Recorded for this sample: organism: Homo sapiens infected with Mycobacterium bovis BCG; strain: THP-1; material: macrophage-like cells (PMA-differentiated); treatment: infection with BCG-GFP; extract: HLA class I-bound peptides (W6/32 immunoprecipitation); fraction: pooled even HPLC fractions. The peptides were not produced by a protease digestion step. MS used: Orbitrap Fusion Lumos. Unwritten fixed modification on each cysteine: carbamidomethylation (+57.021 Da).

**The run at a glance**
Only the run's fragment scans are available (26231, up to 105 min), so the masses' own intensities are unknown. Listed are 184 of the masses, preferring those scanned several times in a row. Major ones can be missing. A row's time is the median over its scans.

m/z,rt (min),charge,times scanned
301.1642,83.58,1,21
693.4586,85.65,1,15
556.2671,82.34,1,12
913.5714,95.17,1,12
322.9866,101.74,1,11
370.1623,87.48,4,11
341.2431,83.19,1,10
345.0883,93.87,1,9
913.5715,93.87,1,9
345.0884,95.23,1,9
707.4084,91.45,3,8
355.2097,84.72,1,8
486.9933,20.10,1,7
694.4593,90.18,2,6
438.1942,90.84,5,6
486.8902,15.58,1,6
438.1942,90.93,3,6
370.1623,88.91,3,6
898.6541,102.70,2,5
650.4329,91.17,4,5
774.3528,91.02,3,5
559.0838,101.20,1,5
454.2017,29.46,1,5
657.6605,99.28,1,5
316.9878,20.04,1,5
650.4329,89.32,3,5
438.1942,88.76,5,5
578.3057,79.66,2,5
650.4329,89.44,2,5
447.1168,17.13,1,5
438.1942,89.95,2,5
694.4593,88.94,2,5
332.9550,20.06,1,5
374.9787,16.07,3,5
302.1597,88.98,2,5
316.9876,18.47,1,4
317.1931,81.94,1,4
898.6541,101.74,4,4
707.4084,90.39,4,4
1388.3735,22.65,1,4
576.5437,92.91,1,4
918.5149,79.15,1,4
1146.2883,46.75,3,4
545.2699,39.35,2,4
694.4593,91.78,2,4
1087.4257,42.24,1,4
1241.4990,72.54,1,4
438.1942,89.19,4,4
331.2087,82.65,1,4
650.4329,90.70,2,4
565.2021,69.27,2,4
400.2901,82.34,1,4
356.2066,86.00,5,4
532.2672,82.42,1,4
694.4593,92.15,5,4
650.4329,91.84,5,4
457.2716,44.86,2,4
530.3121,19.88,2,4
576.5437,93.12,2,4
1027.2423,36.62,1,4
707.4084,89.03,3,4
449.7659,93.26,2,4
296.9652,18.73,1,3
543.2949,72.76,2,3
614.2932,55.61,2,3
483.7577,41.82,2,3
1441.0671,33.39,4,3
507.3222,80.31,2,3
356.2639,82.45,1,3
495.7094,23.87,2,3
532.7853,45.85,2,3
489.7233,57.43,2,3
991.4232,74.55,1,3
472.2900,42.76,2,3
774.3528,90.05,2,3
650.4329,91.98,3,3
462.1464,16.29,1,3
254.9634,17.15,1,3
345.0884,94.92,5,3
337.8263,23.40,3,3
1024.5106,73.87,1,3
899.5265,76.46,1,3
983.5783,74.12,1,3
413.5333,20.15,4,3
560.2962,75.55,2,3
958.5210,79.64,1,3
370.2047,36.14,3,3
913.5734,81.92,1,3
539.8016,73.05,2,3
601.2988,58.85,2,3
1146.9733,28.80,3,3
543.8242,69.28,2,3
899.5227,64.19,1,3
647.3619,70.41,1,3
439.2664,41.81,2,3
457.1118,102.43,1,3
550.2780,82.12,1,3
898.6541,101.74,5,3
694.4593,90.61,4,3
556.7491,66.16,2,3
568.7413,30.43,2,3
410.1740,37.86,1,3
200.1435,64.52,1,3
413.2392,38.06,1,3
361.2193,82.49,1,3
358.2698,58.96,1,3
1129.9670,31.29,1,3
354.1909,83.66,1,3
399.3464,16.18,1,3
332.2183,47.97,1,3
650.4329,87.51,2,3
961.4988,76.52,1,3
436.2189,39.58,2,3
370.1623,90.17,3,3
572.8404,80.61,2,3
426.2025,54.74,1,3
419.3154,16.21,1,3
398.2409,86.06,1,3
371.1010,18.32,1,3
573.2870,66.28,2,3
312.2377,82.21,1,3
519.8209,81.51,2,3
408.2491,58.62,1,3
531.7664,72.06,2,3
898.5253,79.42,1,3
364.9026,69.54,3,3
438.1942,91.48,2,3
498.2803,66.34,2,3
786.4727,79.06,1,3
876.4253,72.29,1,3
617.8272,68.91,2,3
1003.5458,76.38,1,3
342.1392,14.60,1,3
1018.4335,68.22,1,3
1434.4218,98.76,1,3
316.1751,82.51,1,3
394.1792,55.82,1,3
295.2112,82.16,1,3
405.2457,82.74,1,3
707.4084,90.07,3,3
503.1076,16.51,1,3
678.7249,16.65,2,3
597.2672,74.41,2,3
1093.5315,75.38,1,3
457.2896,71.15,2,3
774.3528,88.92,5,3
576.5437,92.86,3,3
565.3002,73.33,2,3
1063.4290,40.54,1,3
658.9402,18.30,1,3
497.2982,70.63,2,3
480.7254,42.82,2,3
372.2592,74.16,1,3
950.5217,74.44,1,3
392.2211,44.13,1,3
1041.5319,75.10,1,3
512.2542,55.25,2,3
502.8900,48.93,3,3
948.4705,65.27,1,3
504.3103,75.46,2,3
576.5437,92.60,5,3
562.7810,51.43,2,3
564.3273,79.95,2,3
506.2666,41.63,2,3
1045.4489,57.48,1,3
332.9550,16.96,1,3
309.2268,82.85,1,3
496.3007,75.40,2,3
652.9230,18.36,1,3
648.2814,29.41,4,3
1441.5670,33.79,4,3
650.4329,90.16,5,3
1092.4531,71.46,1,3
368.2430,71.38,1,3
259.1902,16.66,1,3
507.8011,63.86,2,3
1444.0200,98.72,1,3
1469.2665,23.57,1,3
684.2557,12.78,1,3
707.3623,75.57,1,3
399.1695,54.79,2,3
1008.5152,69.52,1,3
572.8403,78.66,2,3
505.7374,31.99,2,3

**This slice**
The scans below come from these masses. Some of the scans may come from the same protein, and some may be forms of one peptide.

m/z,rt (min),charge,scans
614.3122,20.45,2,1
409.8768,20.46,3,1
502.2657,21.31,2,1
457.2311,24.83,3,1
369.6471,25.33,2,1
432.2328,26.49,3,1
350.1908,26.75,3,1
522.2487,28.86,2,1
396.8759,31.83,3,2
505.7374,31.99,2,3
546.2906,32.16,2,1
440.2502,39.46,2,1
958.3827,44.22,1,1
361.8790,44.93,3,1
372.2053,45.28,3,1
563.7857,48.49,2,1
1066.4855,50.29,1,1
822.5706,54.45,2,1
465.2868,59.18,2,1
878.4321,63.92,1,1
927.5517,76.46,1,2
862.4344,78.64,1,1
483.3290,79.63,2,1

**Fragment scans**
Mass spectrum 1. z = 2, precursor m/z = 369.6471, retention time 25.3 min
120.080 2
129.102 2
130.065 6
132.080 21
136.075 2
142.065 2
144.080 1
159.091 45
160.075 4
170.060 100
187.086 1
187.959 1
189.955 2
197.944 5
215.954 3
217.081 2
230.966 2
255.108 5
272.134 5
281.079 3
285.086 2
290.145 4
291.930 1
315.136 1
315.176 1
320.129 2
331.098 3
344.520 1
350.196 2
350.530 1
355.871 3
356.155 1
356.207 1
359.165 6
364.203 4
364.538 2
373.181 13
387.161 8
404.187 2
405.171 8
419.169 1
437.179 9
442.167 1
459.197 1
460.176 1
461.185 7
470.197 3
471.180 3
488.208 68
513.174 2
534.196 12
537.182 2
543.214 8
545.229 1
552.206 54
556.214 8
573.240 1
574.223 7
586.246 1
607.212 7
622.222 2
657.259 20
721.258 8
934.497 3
Leading candidate: no peptide assigned

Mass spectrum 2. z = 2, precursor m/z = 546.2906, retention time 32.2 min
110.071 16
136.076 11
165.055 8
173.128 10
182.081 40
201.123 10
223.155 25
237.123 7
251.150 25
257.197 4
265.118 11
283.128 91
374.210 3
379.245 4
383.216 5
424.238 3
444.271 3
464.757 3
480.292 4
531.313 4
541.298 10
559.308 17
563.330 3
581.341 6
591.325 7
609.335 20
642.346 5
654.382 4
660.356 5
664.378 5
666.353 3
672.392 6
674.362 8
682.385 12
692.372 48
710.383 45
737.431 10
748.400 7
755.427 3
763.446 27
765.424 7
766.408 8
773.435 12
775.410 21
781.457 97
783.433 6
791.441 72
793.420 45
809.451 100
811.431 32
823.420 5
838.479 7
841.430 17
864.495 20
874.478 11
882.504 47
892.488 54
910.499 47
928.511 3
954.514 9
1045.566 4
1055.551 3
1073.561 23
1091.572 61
Leading candidate: HIKTETVTY (99%)
From: Trafficking kinesin-binding protein 2 (TRAK2, O60296, Homo sapiens)
Labelled peaks:
110.071 16 imm H
136.076 11 imm Y
165.055 8 ?
173.128 10 TV-CO internal
182.081 40 y1
201.123 10 TV internal
223.155 25 a2
237.123 7 ?
251.150 25 b2
257.197 4 ?
265.118 11 y2-H2O
283.128 91 y2
374.210 3 ?
379.245 4 b3
383.216 5 ?
424.238 3 ?
444.271 3 ?
464.757 3 ?
480.292 4 b4
531.313 4 ?
541.298 10 ?
559.308 17 ?
563.330 3 ?
581.341 6 a5
591.325 7 b5-H2O
609.335 20 b5
642.346 5 ?
654.382 4 ?
660.356 5 ?
664.378 5 ?
666.353 3 ?
672.392 6 ?
674.362 8 ?
682.385 12 a6
692.372 48 b6-H2O
710.383 45 b6
737.431 10 ?
748.400 7 ?
755.427 3 ?
763.446 27 ?
765.424 7 ?
766.408 8 ?
773.435 12 ?
775.410 21 ?
781.457 97 a7
783.433 6 ?
791.441 72 b7-H2O
793.420 45 ?
809.451 100 b7
811.431 32 ?
823.420 5 y7-H2O
838.479 7 ?
841.430 17 y7
864.495 20 ?
874.478 11 ?
882.504 47 a8
892.488 54 b8-H2O
910.499 47 b8
928.511 3 ?
954.514 9 y8
1045.566 4 ?
1055.551 3 ?
1073.561 23 ?
1091.572 61 parent

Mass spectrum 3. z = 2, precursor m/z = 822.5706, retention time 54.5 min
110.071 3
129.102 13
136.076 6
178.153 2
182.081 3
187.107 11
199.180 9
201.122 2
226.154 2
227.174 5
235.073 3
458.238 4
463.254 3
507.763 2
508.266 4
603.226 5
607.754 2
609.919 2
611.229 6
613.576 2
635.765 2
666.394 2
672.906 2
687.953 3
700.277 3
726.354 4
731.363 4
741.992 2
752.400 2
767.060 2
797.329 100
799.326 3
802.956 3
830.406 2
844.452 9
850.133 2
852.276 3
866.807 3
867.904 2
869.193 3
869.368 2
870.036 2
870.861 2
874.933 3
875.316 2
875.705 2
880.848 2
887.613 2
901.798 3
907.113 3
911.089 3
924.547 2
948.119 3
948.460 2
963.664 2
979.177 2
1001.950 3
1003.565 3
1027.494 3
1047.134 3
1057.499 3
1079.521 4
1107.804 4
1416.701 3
Leading candidate: no peptide assigned

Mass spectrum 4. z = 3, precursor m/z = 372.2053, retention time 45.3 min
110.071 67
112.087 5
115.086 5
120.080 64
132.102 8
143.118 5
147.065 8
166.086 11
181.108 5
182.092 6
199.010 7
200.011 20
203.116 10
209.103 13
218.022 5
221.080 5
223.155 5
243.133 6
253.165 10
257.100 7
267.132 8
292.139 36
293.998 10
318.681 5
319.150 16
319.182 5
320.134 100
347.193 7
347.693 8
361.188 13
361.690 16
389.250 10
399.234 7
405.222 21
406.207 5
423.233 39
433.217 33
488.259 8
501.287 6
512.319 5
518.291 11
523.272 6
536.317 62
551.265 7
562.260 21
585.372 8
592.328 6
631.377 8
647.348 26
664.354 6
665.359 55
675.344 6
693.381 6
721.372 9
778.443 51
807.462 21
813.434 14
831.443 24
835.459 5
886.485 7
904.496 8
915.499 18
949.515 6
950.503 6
Leading candidate: QAHLELRTF (99%)
From: Cell division cycle 5-like protein (CDC5L, Q99459, Homo sapiens)
Labelled peaks:
110.071 67 imm H
112.087 5 imm R-NH3
115.086 5 ?
120.080 64 imm F
132.102 8 ?
143.118 5 ?
147.065 8 ?
166.086 11 y1
181.108 5 AH-CO internal
182.092 6 b2-H2O
199.010 7 ?
200.011 20 ?
203.116 10 y3-H2O^2
209.103 13 AH internal
218.022 5 ?
221.080 5 ?
223.155 5 ?
243.133 6 LE internal
253.165 10 ?
257.100 7 ?
267.132 8 y2
292.139 36 ?
293.998 10 ?
318.681 5 ?
319.150 16 b3-H2O
319.182 5 ?
320.134 100 b3-NH3
347.193 7 ?
347.693 8 ?
361.188 13 ?
361.690 16 ?
389.250 10 ?
399.234 7 ELR internal
405.222 21 y3-H2O
406.207 5 y3-NH3
423.233 39 y3
433.217 33 b4-NH3
488.259 8 ?
501.287 6 ?
512.319 5 LELR internal
518.291 11 ?
523.272 6 ?
536.317 62 y4
551.265 7 ?
562.260 21 b5-NH3
585.372 8 ?
592.328 6 ?
631.377 8 ?
647.348 26 y5-H2O
664.354 6 ?
665.359 55 y5
675.344 6 b6-NH3
693.381 6 ?
721.372 9 ?
778.443 51 y6
807.462 21 ?
813.434 14 ?
831.443 24 b7-NH3
835.459 5 ?
886.485 7 ?
904.496 8 ?
915.499 18 y7
949.515 6 b8
950.503 6 ?

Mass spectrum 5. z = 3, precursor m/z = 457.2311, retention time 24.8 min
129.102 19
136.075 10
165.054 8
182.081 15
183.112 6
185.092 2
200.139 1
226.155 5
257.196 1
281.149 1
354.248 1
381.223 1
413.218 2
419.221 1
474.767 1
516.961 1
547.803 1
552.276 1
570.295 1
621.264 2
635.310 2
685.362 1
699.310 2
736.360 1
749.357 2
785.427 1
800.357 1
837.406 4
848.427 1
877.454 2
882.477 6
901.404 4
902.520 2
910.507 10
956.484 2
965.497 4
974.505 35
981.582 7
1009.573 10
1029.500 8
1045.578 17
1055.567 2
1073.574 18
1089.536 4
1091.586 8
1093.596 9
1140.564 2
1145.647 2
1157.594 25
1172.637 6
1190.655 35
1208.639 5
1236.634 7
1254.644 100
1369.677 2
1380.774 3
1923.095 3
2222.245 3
Leading candidate: DPKKTTM[Oxidation]RDVY (99%)
From: Rab GDP dissociation inhibitor beta (GDI2, P50395, Homo sapiens)
Labelled peaks:
129.102 19 ?
136.075 10 imm Y
165.054 8 ?
182.081 15 y1
183.112 6 ?
185.092 2 a2
200.139 1 ?
226.155 5 PK internal
257.196 1 KK internal
281.149 1 y2
354.248 1 PKK internal
381.223 1 ?
413.218 2 ?
419.221 1 ?
474.767 1 ?
516.961 1 ?
547.803 1 ?
552.276 1 y4
570.295 1 y9-H2O^2
621.264 2 ?
635.310 2 y5-CH4SO
685.362 1 ?
699.310 2 y5
736.360 1 y6-CH4SO
749.357 2 ?
785.427 1 ?
800.357 1 y6
837.406 4 y7-CH4SO
848.427 1 ?
877.454 2 ?
882.477 6 ?
901.404 4 y7
902.520 2 ?
910.507 10 b8-CH4SO
956.484 2 ?
965.497 4 y8-CH4SO
974.505 35 b8
981.582 7 ?
1009.573 10 ?
1029.500 8 y8
1045.578 17 ?
1055.567 2 ?
1073.574 18 ?
1089.536 4 b9
1091.586 8 ?
1093.596 9 y9-CH4SO
1140.564 2 y9-NH3
1145.647 2 ?
1157.594 25 y9
1172.637 6 ?
1190.655 35 y10-CH4SO
1208.639 5 ?
1236.634 7 y10-H2O
1254.644 100 y10
1369.677 2 parent
1380.774 3 ?
1923.095 3 ?
2222.245 3 ?

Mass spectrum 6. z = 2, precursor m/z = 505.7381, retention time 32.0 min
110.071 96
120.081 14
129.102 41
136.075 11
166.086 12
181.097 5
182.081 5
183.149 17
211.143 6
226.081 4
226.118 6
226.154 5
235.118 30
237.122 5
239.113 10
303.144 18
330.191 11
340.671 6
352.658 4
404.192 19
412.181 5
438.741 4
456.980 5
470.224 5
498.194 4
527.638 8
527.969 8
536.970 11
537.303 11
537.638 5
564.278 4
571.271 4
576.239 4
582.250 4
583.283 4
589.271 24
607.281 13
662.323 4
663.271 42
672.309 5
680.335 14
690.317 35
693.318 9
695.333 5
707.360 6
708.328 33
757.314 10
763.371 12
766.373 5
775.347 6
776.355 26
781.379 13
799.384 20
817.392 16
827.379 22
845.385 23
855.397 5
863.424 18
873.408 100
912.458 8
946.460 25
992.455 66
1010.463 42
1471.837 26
Leading candidate: HPISGDTHF (99%)
From: Matrix metalloproteinase-25 (MMP25, Q9NPA2, Homo sapiens)
Labelled peaks:
110.071 96 imm H
120.081 14 imm F
129.102 41 ?
136.075 11 ?
166.086 12 y1
181.097 5 ?
182.081 5 ?
183.149 17 PI-CO internal
211.143 6 PI internal
226.081 4 ?
226.118 6 ?
226.154 5 ?
235.118 30 b2
237.122 5 ?
239.113 10 TH internal
303.144 18 y2
330.191 11 b3-H2O
340.671 6 ?
352.658 4 ?
404.192 19 y3
412.181 5 ?
438.741 4 ?
456.980 5 ?
470.224 5 PISGD internal
498.194 4 ?
527.638 8 ?
527.969 8 ?
536.970 11 ?
537.303 11 ?
537.638 5 ?
564.278 4 ?
571.271 4 PISGDT internal
576.239 4 y5
582.250 4 ?
583.283 4 ?
589.271 24 b6-H2O
607.281 13 b6
662.323 4 ?
663.271 42 y6
672.309 5 ?
680.335 14 a7
690.317 35 b7-H2O
693.318 9 ?
695.333 5 ?
707.360 6 ?
708.328 33 b7
757.314 10 ?
763.371 12 ?
766.373 5 ?
775.347 6 ?
776.355 26 y7
781.379 13 ?
799.384 20 ?
817.392 16 a8
827.379 22 b8-H2O
845.385 23 b8
855.397 5 y8-H2O
863.424 18 ?
873.408 100 y8
912.458 8 ?
946.460 25 ?
992.455 66 ?
1010.463 42 parent
1471.837 26 ?

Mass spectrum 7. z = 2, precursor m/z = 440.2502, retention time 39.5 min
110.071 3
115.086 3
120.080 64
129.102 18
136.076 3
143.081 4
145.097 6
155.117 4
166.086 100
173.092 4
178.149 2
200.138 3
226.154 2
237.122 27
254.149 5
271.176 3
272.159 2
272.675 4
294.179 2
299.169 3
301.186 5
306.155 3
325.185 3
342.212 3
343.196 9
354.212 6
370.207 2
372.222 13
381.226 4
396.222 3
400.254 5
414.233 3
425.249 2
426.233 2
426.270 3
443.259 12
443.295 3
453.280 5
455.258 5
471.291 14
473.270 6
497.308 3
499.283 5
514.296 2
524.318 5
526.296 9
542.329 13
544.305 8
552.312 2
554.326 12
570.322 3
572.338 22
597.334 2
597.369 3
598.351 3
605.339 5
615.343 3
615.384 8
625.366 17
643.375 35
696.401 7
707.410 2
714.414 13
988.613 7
Leading candidate: TAKATVAAF (99%)
From: Protein lin-7 homolog A (LIN7A, O14910, Homo sapiens) (or a close relative)
Labelled peaks:
110.071 3 ?
115.086 3 AA-CO internal
120.080 64 imm F
129.102 18 ?
136.076 3 ?
143.081 4 AA internal
145.097 6 a2
155.117 4 ?
166.086 100 y1
173.092 4 b2
178.149 2 ?
200.138 3 AK internal
226.154 2 ?
237.122 27 y2
254.149 5 ATV-H2O internal
271.176 3 AKA internal
272.159 2 ATV internal
272.675 4 ?
294.179 2 ?
299.169 3 ?
301.186 5 b3
306.155 3 ?
325.185 3 ?
342.212 3 ?
343.196 9 ATVA internal
354.212 6 ?
370.207 2 ?
372.222 13 b4
381.226 4 ?
396.222 3 ?
400.254 5 KATV internal
414.233 3 ?
425.249 2 ?
426.233 2 ?
426.270 3 ?
443.259 12 ?
443.295 3 ?
453.280 5 ?
455.258 5 b5-H2O
471.291 14 ?
473.270 6 b5
497.308 3 ?
499.283 5 ?
514.296 2 ?
524.318 5 ?
526.296 9 ?
542.329 13 ?
544.305 8 ?
552.312 2 ?
554.326 12 b6-H2O
570.322 3 ?
572.338 22 b6
597.334 2 ?
597.369 3 ?
598.351 3 ?
605.339 5 ?
615.343 3 ?
615.384 8 a7
625.366 17 b7-H2O
643.375 35 b7
696.401 7 b8-H2O
707.410 2 y7
714.414 13 b8
988.613 7 ?

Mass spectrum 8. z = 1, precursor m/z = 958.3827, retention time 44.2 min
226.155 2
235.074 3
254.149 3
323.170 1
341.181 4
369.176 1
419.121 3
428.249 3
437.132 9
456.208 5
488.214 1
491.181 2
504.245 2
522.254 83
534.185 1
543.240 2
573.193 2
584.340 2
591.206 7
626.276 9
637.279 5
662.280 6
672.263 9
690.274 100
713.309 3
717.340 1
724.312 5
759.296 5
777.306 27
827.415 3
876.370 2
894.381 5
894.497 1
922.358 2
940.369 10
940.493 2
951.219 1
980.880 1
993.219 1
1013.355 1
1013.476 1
Leading candidate: SM[Oxidation]SDPGVSY (99%)
From: Pyruvate dehydrogenase E1 component subunit alpha, somatic form, mitochondrial (PDHA1, P08559, Homo sapiens) (or a close relative)
Labelled peaks:
226.155 2 ?
235.074 3 b2
254.149 3 PGV internal
323.170 1 ?
341.181 4 PGVS internal
369.176 1 DPGV internal
419.121 3 b4-H2O
428.249 3 ?
437.132 9 b4
456.208 5 ?
488.214 1 ?
491.181 2 ?
504.245 2 y5-H2O
522.254 83 y5
534.185 1 b5
543.240 2 ?
573.193 2 b6-H2O
584.340 2 ?
591.206 7 b6
626.276 9 b7-CH4SO
637.279 5 y6
662.280 6 a7
672.263 9 b7-H2O
690.274 100 b7
713.309 3 b8-CH4SO
717.340 1 ?
724.312 5 y7
759.296 5 b8-H2O
777.306 27 b8
827.415 3 ?
876.370 2 ?
894.381 5 parent-CH4SO
894.497 1 ?
922.358 2 ?
940.369 10 parent-H2O
940.493 2 ?
951.219 1 ?
980.880 1 ?
993.219 1 ?
1013.355 1 ?
1013.476 1 ?

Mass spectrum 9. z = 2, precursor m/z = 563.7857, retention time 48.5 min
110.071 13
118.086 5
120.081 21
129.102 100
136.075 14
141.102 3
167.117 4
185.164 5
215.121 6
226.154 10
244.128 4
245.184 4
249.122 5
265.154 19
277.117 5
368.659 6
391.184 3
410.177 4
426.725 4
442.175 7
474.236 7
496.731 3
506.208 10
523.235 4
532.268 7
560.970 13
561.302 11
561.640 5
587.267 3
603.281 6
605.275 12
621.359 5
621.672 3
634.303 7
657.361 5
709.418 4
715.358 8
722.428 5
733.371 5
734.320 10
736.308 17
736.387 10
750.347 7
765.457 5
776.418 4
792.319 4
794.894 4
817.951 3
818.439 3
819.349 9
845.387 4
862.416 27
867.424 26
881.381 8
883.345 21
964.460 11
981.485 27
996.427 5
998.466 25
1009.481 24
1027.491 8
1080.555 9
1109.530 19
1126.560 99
Leading candidate: KMMDKVEFV (99%)
From: Serine--tRNA ligase, cytoplasmic (SARS1, P49591, Homo sapiens)
Labelled peaks:
110.071 13 ?
118.086 5 y1
120.081 21 imm F
129.102 100 ?
136.075 14 ?
141.102 3 ?
167.117 4 ?
185.164 5 ?
215.121 6 ?
226.154 10 ?
244.128 4 ?
245.184 4 ?
249.122 5 ?
265.154 19 y2
277.117 5 ?
368.659 6 ?
391.184 3 b3
410.177 4 ?
426.725 4 ?
442.175 7 ?
474.236 7 MDKV internal
496.731 3 b8-NH3^2
506.208 10 b4
523.235 4 ?
532.268 7 ?
560.970 13 ?
561.302 11 ?
561.640 5 ?
587.267 3 ?
603.281 6 ?
605.275 12 ?
621.359 5 y5
621.672 3 ?
634.303 7 b5
657.361 5 ?
709.418 4 ?
715.358 8 b6-H2O
722.428 5 ?
733.371 5 b6
734.320 10 ?
736.308 17 ?
736.387 10 y6
750.347 7 ?
765.457 5 ?
776.418 4 ?
792.319 4 ?
794.894 4 ?
817.951 3 ?
818.439 3 ?
819.349 9 ?
845.387 4 b7-NH3
862.416 27 b7
867.424 26 y7
881.381 8 ?
883.345 21 ?
964.460 11 ?
981.485 27 a8
996.427 5 ?
998.466 25 y8
1009.481 24 b8
1027.491 8 ?
1080.555 9 ?
1109.530 19 ?
1126.560 99 parent

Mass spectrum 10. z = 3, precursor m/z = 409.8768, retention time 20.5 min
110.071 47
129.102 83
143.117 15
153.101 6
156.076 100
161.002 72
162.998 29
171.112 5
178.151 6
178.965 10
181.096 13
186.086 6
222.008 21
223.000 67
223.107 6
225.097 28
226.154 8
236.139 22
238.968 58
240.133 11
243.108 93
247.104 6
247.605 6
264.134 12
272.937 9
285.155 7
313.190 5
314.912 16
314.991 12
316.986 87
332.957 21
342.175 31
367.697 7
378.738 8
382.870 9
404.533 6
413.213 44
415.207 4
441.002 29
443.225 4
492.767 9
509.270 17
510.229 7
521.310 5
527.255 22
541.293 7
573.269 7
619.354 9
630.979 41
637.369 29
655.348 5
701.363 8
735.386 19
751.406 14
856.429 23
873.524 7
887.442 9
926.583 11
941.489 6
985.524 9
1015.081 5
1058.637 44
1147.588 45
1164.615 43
Leading candidate: M[Oxidation]PKAEKNAVSH (99%)
From: Inosine triphosphate pyrophosphatase (ITPA, Q9BY32, Homo sapiens)
Labelled peaks:
110.071 47 imm H
129.102 83 ?
143.117 15 ?
153.101 6 ?
156.076 100 y1
161.002 72 ?
162.998 29 ?
171.112 5 ?
178.151 6 ?
178.965 10 ?
181.096 13 b2-CH4SO
186.086 6 ?
222.008 21 ?
223.000 67 ?
223.107 6 ?
225.097 28 y2-H2O
226.154 8 ?
236.139 22 ?
238.968 58 ?
240.133 11 ?
243.108 93 y2
247.104 6 ?
247.605 6 ?
264.134 12 y5^2
272.937 9 ?
285.155 7 NAV internal
313.190 5 ?
314.912 16 ?
314.991 12 ?
316.986 87 ?
332.957 21 ?
342.175 31 y3
367.697 7 ?
378.738 8 ?
382.870 9 ?
404.533 6 ?
413.213 44 y4
415.207 4 ?
441.002 29 ?
443.225 4 AEKN internal
492.767 9 ?
509.270 17 b5-CH4SO
510.229 7 y5-NH3
521.310 5 ?
527.255 22 y5
541.293 7 ?
573.269 7 b5
619.354 9 ?
630.979 41 ?
637.369 29 b6-CH4SO
655.348 5 y6
701.363 8 b6
735.386 19 ?
751.406 14 b7-CH4SO
856.429 23 ?
873.524 7 ?
887.442 9 ?
926.583 11 ?
941.489 6 ?
985.524 9 ?
1015.081 5 ?
1058.637 44 ?
1147.588 45 ?
1164.615 43 ?

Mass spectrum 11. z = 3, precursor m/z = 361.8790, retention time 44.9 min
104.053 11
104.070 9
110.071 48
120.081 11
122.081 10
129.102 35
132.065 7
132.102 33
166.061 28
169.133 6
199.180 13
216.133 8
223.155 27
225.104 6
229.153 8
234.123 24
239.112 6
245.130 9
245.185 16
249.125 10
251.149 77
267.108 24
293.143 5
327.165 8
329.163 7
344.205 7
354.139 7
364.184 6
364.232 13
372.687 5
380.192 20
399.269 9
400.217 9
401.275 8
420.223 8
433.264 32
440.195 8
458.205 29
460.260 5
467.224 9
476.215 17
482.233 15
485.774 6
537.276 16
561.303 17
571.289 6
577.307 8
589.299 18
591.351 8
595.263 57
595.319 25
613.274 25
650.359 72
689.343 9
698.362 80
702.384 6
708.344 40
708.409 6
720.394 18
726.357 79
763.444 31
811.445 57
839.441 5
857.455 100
Leading candidate: ILHESKMLL (99%)
From: Conserved oligomeric Golgi complex subunit 1 (COG1, Q8WTW3, Homo sapiens)
Labelled peaks:
104.053 11 imm M
104.070 9 ?
110.071 48 imm H
120.081 11 ?
122.081 10 ?
129.102 35 ?
132.065 7 ?
132.102 33 y1
166.061 28 ?
169.133 6 ?
199.180 13 a2
216.133 8 ?
223.155 27 ?
225.104 6 ?
229.153 8 ?
234.123 24 ?
239.112 6 ?
245.130 9 ?
245.185 16 y2
249.125 10 ?
251.149 77 ?
267.108 24 ?
293.143 5 ?
327.165 8 ?
329.163 7 ?
344.205 7 ?
354.139 7 HES internal
364.184 6 ?
364.232 13 b3
372.687 5 ?
380.192 20 LHE internal
399.269 9 ?
400.217 9 ?
401.275 8 ?
420.223 8 b7^2
433.264 32 ?
440.195 8 ?
458.205 29 ?
460.260 5 SKML internal
467.224 9 LHES internal
476.215 17 ESKM internal
482.233 15 HESK internal
485.774 6 y8^2
537.276 16 ?
561.303 17 ?
571.289 6 ?
577.307 8 ?
589.299 18 ?
591.351 8 y5
595.263 57 ?
595.319 25 ?
613.274 25 ?
650.359 72 ?
689.343 9 ?
698.362 80 ?
702.384 6 y6-H2O
708.344 40 ?
708.409 6 b6
720.394 18 y6
726.357 79 ?
763.444 31 ?
811.445 57 a7
839.441 5 b7
857.455 100 y7

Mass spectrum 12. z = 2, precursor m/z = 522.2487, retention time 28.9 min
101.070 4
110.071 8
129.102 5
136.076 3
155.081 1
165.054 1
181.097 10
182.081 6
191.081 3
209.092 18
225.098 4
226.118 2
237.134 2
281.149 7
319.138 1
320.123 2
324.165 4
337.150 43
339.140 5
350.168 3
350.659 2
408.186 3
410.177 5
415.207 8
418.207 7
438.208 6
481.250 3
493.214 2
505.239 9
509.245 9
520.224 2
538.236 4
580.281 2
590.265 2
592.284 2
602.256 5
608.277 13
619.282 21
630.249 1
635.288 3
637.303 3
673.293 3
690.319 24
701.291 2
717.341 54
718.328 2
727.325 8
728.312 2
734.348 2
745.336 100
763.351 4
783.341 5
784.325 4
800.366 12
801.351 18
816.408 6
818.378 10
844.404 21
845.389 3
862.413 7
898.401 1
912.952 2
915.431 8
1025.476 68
Leading candidate: QPQANSHVY (99%)
From: Retinoblastoma-like protein 1 (RBL1, P28749, Homo sapiens)
Labelled peaks:
101.070 4 a1
110.071 8 imm H
129.102 5 ?
136.076 3 imm Y
155.081 1 ?
165.054 1 ?
181.097 10 ?
182.081 6 y1
191.081 3 ?
209.092 18 b2-NH3
225.098 4 SH internal
226.118 2 b2
237.134 2 HV internal
281.149 7 y2
319.138 1 ?
320.123 2 ?
324.165 4 SHV internal
337.150 43 b3-NH3
339.140 5 NSH internal
350.168 3 ?
350.659 2 ?
408.186 3 b4-NH3
410.177 5 ANSH internal
415.207 8 ?
418.207 7 y3
438.208 6 NSHV internal
481.250 3 ?
493.214 2 ?
505.239 9 y4
509.245 9 ?
520.224 2 ?
538.236 4 ?
580.281 2 ?
590.265 2 ?
592.284 2 ?
602.256 5 y5-NH3
608.277 13 b6-H2O
619.282 21 y5
630.249 1 ?
635.288 3 PQANSH internal
637.303 3 ?
673.293 3 y6-NH3
690.319 24 y6
701.291 2 ?
717.341 54 ?
718.328 2 ?
727.325 8 ?
728.312 2 ?
734.348 2 ?
745.336 100 b7-H2O
763.351 4 b7
783.341 5 ?
784.325 4 ?
800.366 12 y7-H2O
801.351 18 y7-NH3
816.408 6 ?
818.378 10 y7
844.404 21 b8-H2O
845.389 3 b8-NH3
862.413 7 b8
898.401 1 y8-NH3
912.952 2 ?
915.431 8 y8
1025.476 68 ?

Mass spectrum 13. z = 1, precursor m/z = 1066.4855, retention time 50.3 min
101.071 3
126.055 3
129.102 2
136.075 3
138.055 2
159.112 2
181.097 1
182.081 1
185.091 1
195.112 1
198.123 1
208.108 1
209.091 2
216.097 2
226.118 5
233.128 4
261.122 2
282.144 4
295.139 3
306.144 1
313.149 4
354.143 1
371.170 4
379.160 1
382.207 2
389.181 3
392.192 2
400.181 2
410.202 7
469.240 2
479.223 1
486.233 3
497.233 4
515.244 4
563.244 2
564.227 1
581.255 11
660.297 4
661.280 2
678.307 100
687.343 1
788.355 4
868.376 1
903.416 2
Leading candidate: YPQPPSQSY (99%)
From: Annexin A7 (ANXA7, P20073, Homo sapiens)
Labelled peaks:
101.071 3 imm Q
126.055 3 ?
129.102 2 ?
136.075 3 imm Y
138.055 2 ?
159.112 2 ?
181.097 1 ?
182.081 1 y1
185.091 1 PS internal
195.112 1 PP internal
198.123 1 PQ-CO internal
208.108 1 ?
209.091 2 ?
216.097 2 SQ internal
226.118 5 PQ internal
233.128 4 a2
261.122 2 b2
282.144 4 PPS internal
295.139 3 PSQ-H2O internal
306.144 1 ?
313.149 4 PSQ internal
354.143 1 ?
371.170 4 ?
379.160 1 y3-H2O
382.207 2 ?
389.181 3 b3
392.192 2 ?
400.181 2 PSQS internal
410.202 7 QPPS internal
469.240 2 ?
479.223 1 ?
486.233 3 b4
497.233 4 PPSQS internal
515.244 4 ?
563.244 2 y5-H2O
564.227 1 y5-NH3
581.255 11 y5
660.297 4 y6-H2O
661.280 2 y6-NH3
678.307 100 y6
687.343 1 ?
788.355 4 y7-H2O
868.376 1 b8-NH3
903.416 2 y8

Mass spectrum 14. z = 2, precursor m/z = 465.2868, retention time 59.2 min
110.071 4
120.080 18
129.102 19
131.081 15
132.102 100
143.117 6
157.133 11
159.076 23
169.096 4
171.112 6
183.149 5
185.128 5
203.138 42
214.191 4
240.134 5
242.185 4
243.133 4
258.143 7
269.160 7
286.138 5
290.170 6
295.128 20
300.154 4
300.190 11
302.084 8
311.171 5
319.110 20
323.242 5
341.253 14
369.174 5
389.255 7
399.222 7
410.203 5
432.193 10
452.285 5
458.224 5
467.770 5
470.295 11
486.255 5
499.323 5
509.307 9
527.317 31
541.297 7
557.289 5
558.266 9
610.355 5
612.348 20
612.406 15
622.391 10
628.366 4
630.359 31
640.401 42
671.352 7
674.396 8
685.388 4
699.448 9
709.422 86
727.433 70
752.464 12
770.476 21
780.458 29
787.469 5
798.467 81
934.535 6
Leading candidate: KLVEGLSAL (99%)
From: Thymidine phosphorylase (TYMP, P19971, Homo sapiens)
Labelled peaks:
110.071 4 ?
120.080 18 ?
129.102 19 ?
131.081 15 SA-CO internal
132.102 100 y1
143.117 6 GL-CO internal
157.133 11 ?
159.076 23 SA internal
169.096 4 ?
171.112 6 GL internal
183.149 5 ?
185.128 5 y2-H2O
203.138 42 y2
214.191 4 a2
240.134 5 GLS-H2O internal
242.185 4 b2
243.133 4 ?
258.143 7 GLS internal
269.160 7 ?
286.138 5 VEG internal
290.170 6 y3
295.128 20 ?
300.154 4 EGL internal
300.190 11 ?
302.084 8 ?
311.171 5 ?
319.110 20 ?
323.242 5 b3-H2O
341.253 14 b3
369.174 5 ?
389.255 7 ?
399.222 7 LVEG internal
410.203 5 ?
432.193 10 ?
452.285 5 b4-H2O
458.224 5 ?
467.770 5 ?
470.295 11 b4
486.255 5 ?
499.323 5 a5
509.307 9 b5-H2O
527.317 31 b5
541.297 7 ?
557.289 5 ?
558.266 9 ?
610.355 5 ?
612.348 20 ?
612.406 15 a6
622.391 10 b6-H2O
628.366 4 ?
630.359 31 ?
640.401 42 b6
671.352 7 ?
674.396 8 ?
685.388 4 ?
699.448 9 ?
709.422 86 b7-H2O
727.433 70 b7
752.464 12 ?
770.476 21 a8
780.458 29 b8-H2O
787.469 5 ?
798.467 81 b8
934.535 6 ?

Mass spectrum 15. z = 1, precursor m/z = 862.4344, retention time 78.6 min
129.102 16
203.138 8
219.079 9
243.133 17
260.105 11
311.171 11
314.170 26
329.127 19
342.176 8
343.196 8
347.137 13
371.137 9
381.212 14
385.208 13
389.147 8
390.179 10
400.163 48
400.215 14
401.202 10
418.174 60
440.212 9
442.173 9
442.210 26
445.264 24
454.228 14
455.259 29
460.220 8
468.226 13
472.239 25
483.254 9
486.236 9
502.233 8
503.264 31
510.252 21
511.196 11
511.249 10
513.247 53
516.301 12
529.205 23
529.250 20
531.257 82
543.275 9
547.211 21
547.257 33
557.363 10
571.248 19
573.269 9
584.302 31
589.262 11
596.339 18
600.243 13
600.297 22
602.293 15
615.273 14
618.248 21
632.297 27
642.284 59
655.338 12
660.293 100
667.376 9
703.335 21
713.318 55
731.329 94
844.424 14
Leading candidate: GMASALEAL (98%)
From: Vasodilator-stimulated phosphoprotein (VASP, P50552, Homo sapiens)
Labelled peaks:
129.102 16 ?
203.138 8 y2
219.079 9 ?
243.133 17 LE internal
260.105 11 b3
311.171 11 ?
314.170 26 y3-H2O
329.127 19 b4-H2O
342.176 8 ?
343.196 8 ASAL internal
347.137 13 b4
371.137 9 ?
381.212 14 ?
385.208 13 ALEA internal
389.147 8 ?
390.179 10 a5
400.163 48 b5-H2O
400.215 14 ?
401.202 10 SALE internal
418.174 60 b5
440.212 9 ?
442.173 9 ?
442.210 26 ?
445.264 24 y4
454.228 14 ?
455.259 29 ?
460.220 8 ?
468.226 13 ?
472.239 25 ?
483.254 9 ?
486.236 9 ?
502.233 8 ?
503.264 31 a6
510.252 21 ?
511.196 11 ?
511.249 10 ?
513.247 53 b6-H2O
516.301 12 y5
529.205 23 ?
529.250 20 ?
531.257 82 b6
543.275 9 ?
547.211 21 ?
547.257 33 ?
557.363 10 ?
571.248 19 ?
573.269 9 ?
584.302 31 ?
589.262 11 ?
596.339 18 ?
600.243 13 ?
600.297 22 ?
602.293 15 ?
615.273 14 ?
618.248 21 ?
632.297 27 ?
642.284 59 b7-H2O
655.338 12 ?
660.293 100 b7
667.376 9 ?
703.335 21 ?
713.318 55 ?
731.329 94 b8
844.424 14 parent-H2O

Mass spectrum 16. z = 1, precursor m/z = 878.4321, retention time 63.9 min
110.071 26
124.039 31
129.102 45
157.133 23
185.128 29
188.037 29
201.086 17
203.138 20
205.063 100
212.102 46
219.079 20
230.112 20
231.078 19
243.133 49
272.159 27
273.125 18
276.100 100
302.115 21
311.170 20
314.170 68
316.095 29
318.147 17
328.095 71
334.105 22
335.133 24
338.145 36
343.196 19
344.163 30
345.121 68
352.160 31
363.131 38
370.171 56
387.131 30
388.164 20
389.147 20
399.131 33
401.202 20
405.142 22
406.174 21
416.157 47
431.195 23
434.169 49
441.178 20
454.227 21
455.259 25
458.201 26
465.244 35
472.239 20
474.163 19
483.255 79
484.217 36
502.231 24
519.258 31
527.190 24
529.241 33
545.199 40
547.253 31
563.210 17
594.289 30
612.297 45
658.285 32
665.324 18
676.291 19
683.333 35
Against scan 15, this peptide measures about 16.00 Da heavier. Recurring here: that scan's y2. Moved by the same mass: scan 15's b3 to 276.10, b4 to 363.13, b5 to 434.17, b6 to 547.25, b7 to 676.29.
Leading candidate: GM[Oxidation]ASALEAL (99%)
From: Vasodilator-stimulated phosphoprotein (VASP, P50552, Homo sapiens)
Labelled peaks:
110.071 26 ?
124.039 31 ?
129.102 45 ?
157.133 23 ?
185.128 29 y2-H2O
188.037 29 ?
201.086 17 ?
203.138 20 y2
205.063 100 b2
212.102 46 b3-CH4SO
219.079 20 ?
230.112 20 ASA internal
231.078 19 ?
243.133 49 ?
272.159 27 SAL internal
273.125 18 ?
276.100 100 b3
302.115 21 ?
311.170 20 ?
314.170 68 y3-H2O
316.095 29 ?
318.147 17 ?
328.095 71 ?
334.105 22 ?
335.133 24 ?
338.145 36 ?
343.196 19 ASAL internal
344.163 30 ?
345.121 68 b4-H2O
352.160 31 ?
363.131 38 b4
370.171 56 b5-CH4SO
387.131 30 ?
388.164 20 ?
389.147 20 ?
399.131 33 ?
401.202 20 SALE internal
405.142 22 ?
406.174 21 a5
416.157 47 b5-H2O
431.195 23 ?
434.169 49 b5
441.178 20 ?
454.227 21 ?
455.259 25 ?
458.201 26 ?
465.244 35 ?
472.239 20 ?
474.163 19 ?
483.255 79 b6-CH4SO
484.217 36 ?
502.231 24 ?
519.258 31 a6
527.190 24 ?
529.241 33 b6-H2O
545.199 40 ?
547.253 31 b6
563.210 17 ?
594.289 30 ?
612.297 45 b7-CH4SO
658.285 32 b7-H2O
665.324 18 ?
676.291 19 b7
683.333 35 b8-CH4SO

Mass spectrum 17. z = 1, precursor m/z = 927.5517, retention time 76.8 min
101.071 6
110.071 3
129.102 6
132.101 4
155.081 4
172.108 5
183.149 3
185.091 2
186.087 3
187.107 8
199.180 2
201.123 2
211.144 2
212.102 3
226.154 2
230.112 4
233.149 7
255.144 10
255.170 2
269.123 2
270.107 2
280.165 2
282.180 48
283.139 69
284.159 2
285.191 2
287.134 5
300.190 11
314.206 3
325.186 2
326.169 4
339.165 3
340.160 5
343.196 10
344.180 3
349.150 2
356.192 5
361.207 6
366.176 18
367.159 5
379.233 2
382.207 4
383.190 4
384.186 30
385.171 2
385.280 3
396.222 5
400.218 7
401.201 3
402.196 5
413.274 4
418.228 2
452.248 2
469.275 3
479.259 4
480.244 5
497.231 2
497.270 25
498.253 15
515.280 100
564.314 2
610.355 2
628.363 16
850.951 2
Leading candidate: VSILPGQTL (99%)
From: Retinoblastoma-like protein 1 (RBL1, P28749, Homo sapiens)
Labelled peaks:
101.071 6 imm Q
110.071 3 ?
129.102 6 ?
132.101 4 y1
155.081 4 ?
172.108 5 ?
183.149 3 ?
185.091 2 ?
186.087 3 ?
187.107 8 b2
199.180 2 ?
201.123 2 ?
211.144 2 ?
212.102 3 ?
226.154 2 ?
230.112 4 ?
233.149 7 y2
255.144 10 ?
255.170 2 ?
269.123 2 GQT-H2O internal
270.107 2 ?
280.165 2 ?
282.180 48 ?
283.139 69 PGQ internal
284.159 2 ?
285.191 2 ?
287.134 5 GQT internal
300.190 11 b3
314.206 3 SIL internal
325.186 2 ?
326.169 4 ?
339.165 3 ?
340.160 5 ?
343.196 10 y3-H2O
344.180 3 ?
349.150 2 ?
356.192 5 ?
361.207 6 y3
366.176 18 ?
367.159 5 ?
379.233 2 ?
382.207 4 ?
383.190 4 ?
384.186 30 PGQT internal
385.171 2 ?
385.280 3 a4
396.222 5 LPGQ internal
400.218 7 y4-H2O
401.201 3 y4-NH3
402.196 5 ?
413.274 4 b4
418.228 2 y4
452.248 2 ?
469.275 3 ?
479.259 4 ?
480.244 5 ?
497.231 2 ?
497.270 25 y5-H2O
498.253 15 y5-NH3
515.280 100 y5
564.314 2 ?
610.355 2 y6-H2O
628.363 16 y6
850.951 2 ?

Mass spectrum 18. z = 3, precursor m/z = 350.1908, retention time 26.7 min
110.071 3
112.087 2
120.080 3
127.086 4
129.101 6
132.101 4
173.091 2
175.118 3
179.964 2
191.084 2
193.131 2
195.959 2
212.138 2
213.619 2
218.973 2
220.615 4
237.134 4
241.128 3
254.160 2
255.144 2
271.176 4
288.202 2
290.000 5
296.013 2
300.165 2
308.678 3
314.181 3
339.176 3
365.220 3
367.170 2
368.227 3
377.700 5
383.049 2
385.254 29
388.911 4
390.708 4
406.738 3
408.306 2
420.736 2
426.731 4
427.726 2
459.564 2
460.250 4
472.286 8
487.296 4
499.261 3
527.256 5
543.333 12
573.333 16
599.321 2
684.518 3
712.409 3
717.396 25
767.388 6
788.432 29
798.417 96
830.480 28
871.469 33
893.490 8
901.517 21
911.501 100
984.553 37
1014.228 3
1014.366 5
Leading candidate: M[Oxidation]ATRTSPRL (99%)
From: Centromere protein F (CENPF, P49454, Homo sapiens)
Labelled peaks:
110.071 3 ?
112.087 2 imm R-NH3
120.080 3 ?
127.086 4 ?
129.101 6 ?
132.101 4 y1
173.091 2 ?
175.118 3 ?
179.964 2 ?
191.084 2 a2
193.131 2 y3^2
195.959 2 ?
212.138 2 ?
213.619 2 ?
218.973 2 ?
220.615 4 ?
237.134 4 ?
241.128 3 ?
254.160 2 ?
255.144 2 ?
271.176 4 y2-NH3
288.202 2 y2
290.000 5 ?
296.013 2 ?
300.165 2 ?
308.678 3 ?
314.181 3 ?
339.176 3 ?
365.220 3 y6^2
367.170 2 ?
368.227 3 y3-NH3
377.700 5 ?
383.049 2 ?
385.254 29 y3
388.911 4 ?
390.708 4 ?
406.738 3 y7-H2O^2
408.306 2 ?
420.736 2 ?
426.731 4 ?
427.726 2 ?
459.564 2 ?
460.250 4 ?
472.286 8 y4
487.296 4 ?
499.261 3 ?
527.256 5 ?
543.333 12 ?
573.333 16 y5
599.321 2 ?
684.518 3 ?
712.409 3 y6-NH3
717.396 25 ?
767.388 6 ?
788.432 29 ?
798.417 96 ?
830.480 28 y7
871.469 33 ?
893.490 8 ?
901.517 21 y8
911.501 100 ?
984.553 37 ?
1014.228 3 ?
1014.366 5 ?

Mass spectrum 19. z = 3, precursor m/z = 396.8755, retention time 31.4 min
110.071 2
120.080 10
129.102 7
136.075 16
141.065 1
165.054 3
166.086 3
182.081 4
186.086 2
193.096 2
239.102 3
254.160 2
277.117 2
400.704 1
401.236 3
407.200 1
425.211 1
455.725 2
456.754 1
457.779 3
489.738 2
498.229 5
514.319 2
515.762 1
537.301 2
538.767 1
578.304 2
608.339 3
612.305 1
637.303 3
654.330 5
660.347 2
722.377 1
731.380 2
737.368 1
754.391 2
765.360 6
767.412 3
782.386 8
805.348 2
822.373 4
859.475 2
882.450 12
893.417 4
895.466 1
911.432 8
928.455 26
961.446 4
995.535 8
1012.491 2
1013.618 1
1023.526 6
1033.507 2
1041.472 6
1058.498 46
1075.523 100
Leading candidate: IPREDRQQF (99%)
From: Integrin alpha-7 (ITGA7, Q13683, Homo sapiens)
Labelled peaks:
110.071 2 ?
120.080 10 imm F
129.102 7 ?
136.075 16 ?
141.065 1 ?
165.054 3 ?
166.086 3 y1
182.081 4 ?
186.086 2 ?
193.096 2 ?
239.102 3 ?
254.160 2 PR internal
277.117 2 y2-NH3
400.704 1 ?
401.236 3 ?
407.200 1 ?
425.211 1 ?
455.725 2 ?
456.754 1 ?
457.779 3 ?
489.738 2 y7^2
498.229 5 PRED internal
514.319 2 ?
515.762 1 ?
537.301 2 ?
538.767 1 ?
578.304 2 y4
608.339 3 ?
612.305 1 ?
637.303 3 ?
654.330 5 PREDR internal
660.347 2 ?
722.377 1 ?
731.380 2 ?
737.368 1 ?
754.391 2 ?
765.360 6 ?
767.412 3 b6
782.386 8 PREDRQ internal
805.348 2 y6-NH3
822.373 4 y6
859.475 2 ?
882.450 12 ?
893.417 4 ?
895.466 1 b7
911.432 8 ?
928.455 26 ?
961.446 4 y7-NH3
995.535 8 a8
1012.491 2 ?
1013.618 1 ?
1023.526 6 b8
1033.507 2 ?
1041.472 6 ?
1058.498 46 y8-NH3
1075.523 100 y8

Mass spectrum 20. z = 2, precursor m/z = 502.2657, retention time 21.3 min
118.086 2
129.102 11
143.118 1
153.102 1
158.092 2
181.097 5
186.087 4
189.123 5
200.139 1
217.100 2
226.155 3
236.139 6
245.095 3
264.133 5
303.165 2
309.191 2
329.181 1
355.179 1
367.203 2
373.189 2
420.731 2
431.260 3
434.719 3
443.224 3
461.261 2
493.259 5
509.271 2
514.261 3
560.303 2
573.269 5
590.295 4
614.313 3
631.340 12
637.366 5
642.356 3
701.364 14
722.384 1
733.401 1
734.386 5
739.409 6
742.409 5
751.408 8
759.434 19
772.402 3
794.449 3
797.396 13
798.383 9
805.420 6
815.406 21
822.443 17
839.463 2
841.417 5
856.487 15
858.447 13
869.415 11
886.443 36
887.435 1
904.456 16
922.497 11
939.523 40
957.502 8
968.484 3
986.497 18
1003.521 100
Compared with scan 10, this peptide measures about 224.09 Da lighter. The peaks in common include scan 10's b5 and b6. Moved by the same mass: scan 10's y3 to 118.09 (y1 here), y4 to 189.12 (y2 here), y5 to 303.17 (y3 here), y6 to 431.26 (y4 here).
Leading candidate: M[Oxidation]PKAEKNAV (99%)
From: Inosine triphosphate pyrophosphatase (ITPA, Q9BY32, Homo sapiens)
Labelled peaks:
118.086 2 y1
129.102 11 ?
143.118 1 ?
153.102 1 ?
158.092 2 ?
181.097 5 b2-CH4SO
186.087 4 ?
189.123 5 y2
200.139 1 ?
217.100 2 a2
226.155 3 ?
236.139 6 ?
245.095 3 b2
264.133 5 ?
303.165 2 y3
309.191 2 b3-CH4SO
329.181 1 KAE internal
355.179 1 b3-H2O
367.203 2 ?
373.189 2 b3
420.731 2 ?
431.260 3 y4
434.719 3 b8-H2O^2
443.224 3 AEKN internal
461.261 2 ?
493.259 5 parent-H2O^2
509.271 2 b5-CH4SO
514.261 3 ?
560.303 2 y5
573.269 5 b5
590.295 4 ?
614.313 3 y6-NH3
631.340 12 y6
637.366 5 b6-CH4SO
642.356 3 ?
701.364 14 b6
722.384 1 ?
733.401 1 ?
734.386 5 ?
739.409 6 ?
742.409 5 y7-NH3
751.408 8 b7-CH4SO
759.434 19 y7
772.402 3 ?
794.449 3 ?
797.396 13 b7-H2O
798.383 9 b7-NH3
805.420 6 ?
815.406 21 b7
822.443 17 b8-CH4SO
839.463 2 y8-NH3
841.417 5 ?
856.487 15 y8
858.447 13 a8
869.415 11 b8-NH3
886.443 36 b8
887.435 1 ?
904.456 16 ?
922.497 11 ?
939.523 40 ?
957.502 8 ?
968.484 3 ?
986.497 18 ?
1003.521 100 parent

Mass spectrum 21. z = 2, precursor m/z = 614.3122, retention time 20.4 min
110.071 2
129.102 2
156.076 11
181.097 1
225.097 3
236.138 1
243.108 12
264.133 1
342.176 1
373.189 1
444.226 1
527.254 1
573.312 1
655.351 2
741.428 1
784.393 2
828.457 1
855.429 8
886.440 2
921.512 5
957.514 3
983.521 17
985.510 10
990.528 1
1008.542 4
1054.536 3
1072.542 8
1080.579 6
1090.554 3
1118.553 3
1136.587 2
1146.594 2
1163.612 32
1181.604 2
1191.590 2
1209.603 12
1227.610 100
The same neutral mass as scan 10, at another charge and at about the same time. The peaks in common include scan 10's y1, y2, y3, y5, y5^2 and y6.
Leading candidate: M[Oxidation]PKAEKNAVSH (99%)
From: Inosine triphosphate pyrophosphatase (ITPA, Q9BY32, Homo sapiens)
Labelled peaks:
110.071 2 imm H
129.102 2 ?
156.076 11 y1
181.097 1 b2-CH4SO
225.097 3 y2-H2O
236.138 1 ?
243.108 12 y2
264.133 1 y5^2
342.176 1 y3
373.189 1 b3
444.226 1 b4
527.254 1 y5
573.312 1 ?
655.351 2 y6
741.428 1 ?
784.393 2 y7
828.457 1 ?
855.429 8 y8
886.440 2 b8
921.512 5 b9-CH4SO
957.514 3 a9
983.521 17 y9
985.510 10 b9
990.528 1 ?
1008.542 4 b10-CH4SO
1054.536 3 b10-H2O
1072.542 8 b10
1080.579 6 y10
1090.554 3 ?
1118.553 3 ?
1136.587 2 ?
1146.594 2 ?
1163.612 32 ?
1181.604 2 ?
1191.590 2 ?
1209.603 12 ?
1227.610 100 parent

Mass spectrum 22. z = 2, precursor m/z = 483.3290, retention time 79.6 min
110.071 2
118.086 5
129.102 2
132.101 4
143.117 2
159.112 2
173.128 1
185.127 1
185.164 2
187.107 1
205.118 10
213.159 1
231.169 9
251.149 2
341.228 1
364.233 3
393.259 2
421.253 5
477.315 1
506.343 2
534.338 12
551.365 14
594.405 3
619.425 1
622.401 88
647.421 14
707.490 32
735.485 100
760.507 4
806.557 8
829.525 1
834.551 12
Leading candidate: RALPLALVL (90%)
From: Thymidine phosphorylase (TYMP, P19971, Homo sapiens)
Labelled peaks:
110.071 2 ?
118.086 5 ?
129.102 2 ?
132.101 4 y1
143.117 2 ?
159.112 2 ?
173.128 1 ?
185.127 1 AL internal
185.164 2 ?
187.107 1 ?
205.118 10 ?
213.159 1 y2-H2O
231.169 9 y2
251.149 2 ?
341.228 1 b3
364.233 3 ?
393.259 2 ?
421.253 5 b4-NH3
477.315 1 ?
506.343 2 ?
534.338 12 b5-NH3
551.365 14 b5
594.405 3 a6
619.425 1 ?
622.401 88 b6
647.421 14 ?
707.490 32 a7
735.485 100 b7
760.507 4 ?
806.557 8 a8
829.525 1 ?
834.551 12 b8

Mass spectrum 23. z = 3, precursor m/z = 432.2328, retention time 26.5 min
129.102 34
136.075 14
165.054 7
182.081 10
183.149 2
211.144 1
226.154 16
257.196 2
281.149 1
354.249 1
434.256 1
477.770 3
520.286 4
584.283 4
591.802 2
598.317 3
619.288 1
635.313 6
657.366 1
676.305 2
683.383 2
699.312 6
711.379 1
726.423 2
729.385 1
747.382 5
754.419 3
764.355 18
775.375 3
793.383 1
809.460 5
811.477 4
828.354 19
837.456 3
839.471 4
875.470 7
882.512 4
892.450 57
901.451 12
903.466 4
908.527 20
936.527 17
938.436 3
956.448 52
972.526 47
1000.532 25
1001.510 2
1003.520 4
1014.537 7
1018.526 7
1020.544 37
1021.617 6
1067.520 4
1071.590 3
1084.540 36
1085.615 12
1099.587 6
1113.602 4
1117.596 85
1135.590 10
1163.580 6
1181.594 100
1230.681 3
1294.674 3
Leading candidate: LPKKEDRM[Oxidation]VY (99%)
From: DNA excision repair protein ERCC-6-like 2 (ERCC6L2, Q5T890, Homo sapiens)
Labelled peaks:
129.102 34 ?
136.075 14 imm Y
165.054 7 ?
182.081 10 y1
183.149 2 a2
211.144 1 b2
226.154 16 ?
257.196 2 ?
281.149 1 y2
354.249 1 PKK internal
434.256 1 b7^2
477.770 3 ?
520.286 4 y4-CH4SO
584.283 4 y4
591.802 2 ?
598.317 3 PKKED internal
619.288 1 ?
635.313 6 y5-CH4SO
657.366 1 ?
676.305 2 ?
683.383 2 ?
699.312 6 y5
711.379 1 ?
726.423 2 ?
729.385 1 ?
747.382 5 ?
754.419 3 PKKEDR internal
764.355 18 y6-CH4SO
775.375 3 ?
793.383 1 ?
809.460 5 ?
811.477 4 ?
828.354 19 y6
837.456 3 ?
839.471 4 ?
875.470 7 ?
882.512 4 ?
892.450 57 y7-CH4SO
901.451 12 ?
903.466 4 ?
908.527 20 ?
936.527 17 ?
938.436 3 y7-H2O
956.448 52 y7
972.526 47 ?
1000.532 25 ?
1001.510 2 ?
1003.520 4 ?
1014.537 7 b8
1018.526 7 ?
1020.544 37 y8-CH4SO
1021.617 6 ?
1067.520 4 y8-NH3
1071.590 3 ?
1084.540 36 y8
1085.615 12 a9
1099.587 6 ?
1113.602 4 b9
1117.596 85 y9-CH4SO
1135.590 10 ?
1163.580 6 y9-H2O
1181.594 100 y9
1230.681 3 ?
1294.674 3 parent

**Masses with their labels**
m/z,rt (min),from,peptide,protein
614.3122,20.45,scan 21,M[Oxidation]PKAEKNAVSH,ITPA
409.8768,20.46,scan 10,M[Oxidation]PKAEKNAVSH,ITPA
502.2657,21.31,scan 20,M[Oxidation]PKAEKNAV,ITPA
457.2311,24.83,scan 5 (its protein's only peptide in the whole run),DPKKTTM[Oxidation]RDVY,GDI2 (rests on one peptide)
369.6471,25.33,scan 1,unassigned,-
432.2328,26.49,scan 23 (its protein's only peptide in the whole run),LPKKEDRM[Oxidation]VY,ERCC6L2 (rests on one peptide)
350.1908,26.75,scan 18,M[Oxidation]ATRTSPRL,CENPF
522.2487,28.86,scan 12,QPQANSHVY,RBL1
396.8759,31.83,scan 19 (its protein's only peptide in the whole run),IPREDRQQF,ITGA7 (rests on one peptide)
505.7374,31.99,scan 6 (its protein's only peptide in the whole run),HPISGDTHF,MMP25 (rests on one peptide)
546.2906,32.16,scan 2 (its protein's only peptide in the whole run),HIKTETVTY,TRAK2 (rests on one peptide)
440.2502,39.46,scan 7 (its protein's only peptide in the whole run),TAKATVAAF,LIN7A (or a close relative) (rests on one peptide)
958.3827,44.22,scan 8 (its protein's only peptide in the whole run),SM[Oxidation]SDPGVSY,PDHA1 (or a close relative) (rests on one peptide)
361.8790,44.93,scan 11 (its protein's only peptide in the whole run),ILHESKMLL,COG1 (rests on one peptide)
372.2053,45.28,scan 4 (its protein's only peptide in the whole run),QAHLELRTF,CDC5L (rests on one peptide)
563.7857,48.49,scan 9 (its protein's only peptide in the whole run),KMMDKVEFV,SARS1 (rests on one peptide)
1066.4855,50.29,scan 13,YPQPPSQSY,ANXA7
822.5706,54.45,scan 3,unassigned,-
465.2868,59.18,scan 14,KLVEGLSAL,TYMP
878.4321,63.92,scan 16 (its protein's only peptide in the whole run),GM[Oxidation]ASALEAL,VASP (rests on one peptide)
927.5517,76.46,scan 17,VSILPGQTL,RBL1
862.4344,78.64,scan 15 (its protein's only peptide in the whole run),GMASALEAL,VASP (rests on one peptide)
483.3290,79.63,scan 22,RALPLALVL,TYMP

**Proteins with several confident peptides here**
- Scans 10, 20 and 21: 2 peptides of Inosine triphosphate pyrophosphatase (ITPA, Q9BY32, Homo sapiens). These scans cover residues 167-177 of its 194 residues.
- Scans 12 and 17: 2 peptides of Retinoblastoma-like protein 1 (RBL1, P28749, Homo sapiens). These scans cover residues 694-702 and 871-879 of its 1068 residues.
- Scans 14 and 22: 2 peptides of Thymidine phosphorylase (TYMP, P19971, Homo sapiens). These scans cover residues 222-230 and 393-401 of its 482 residues.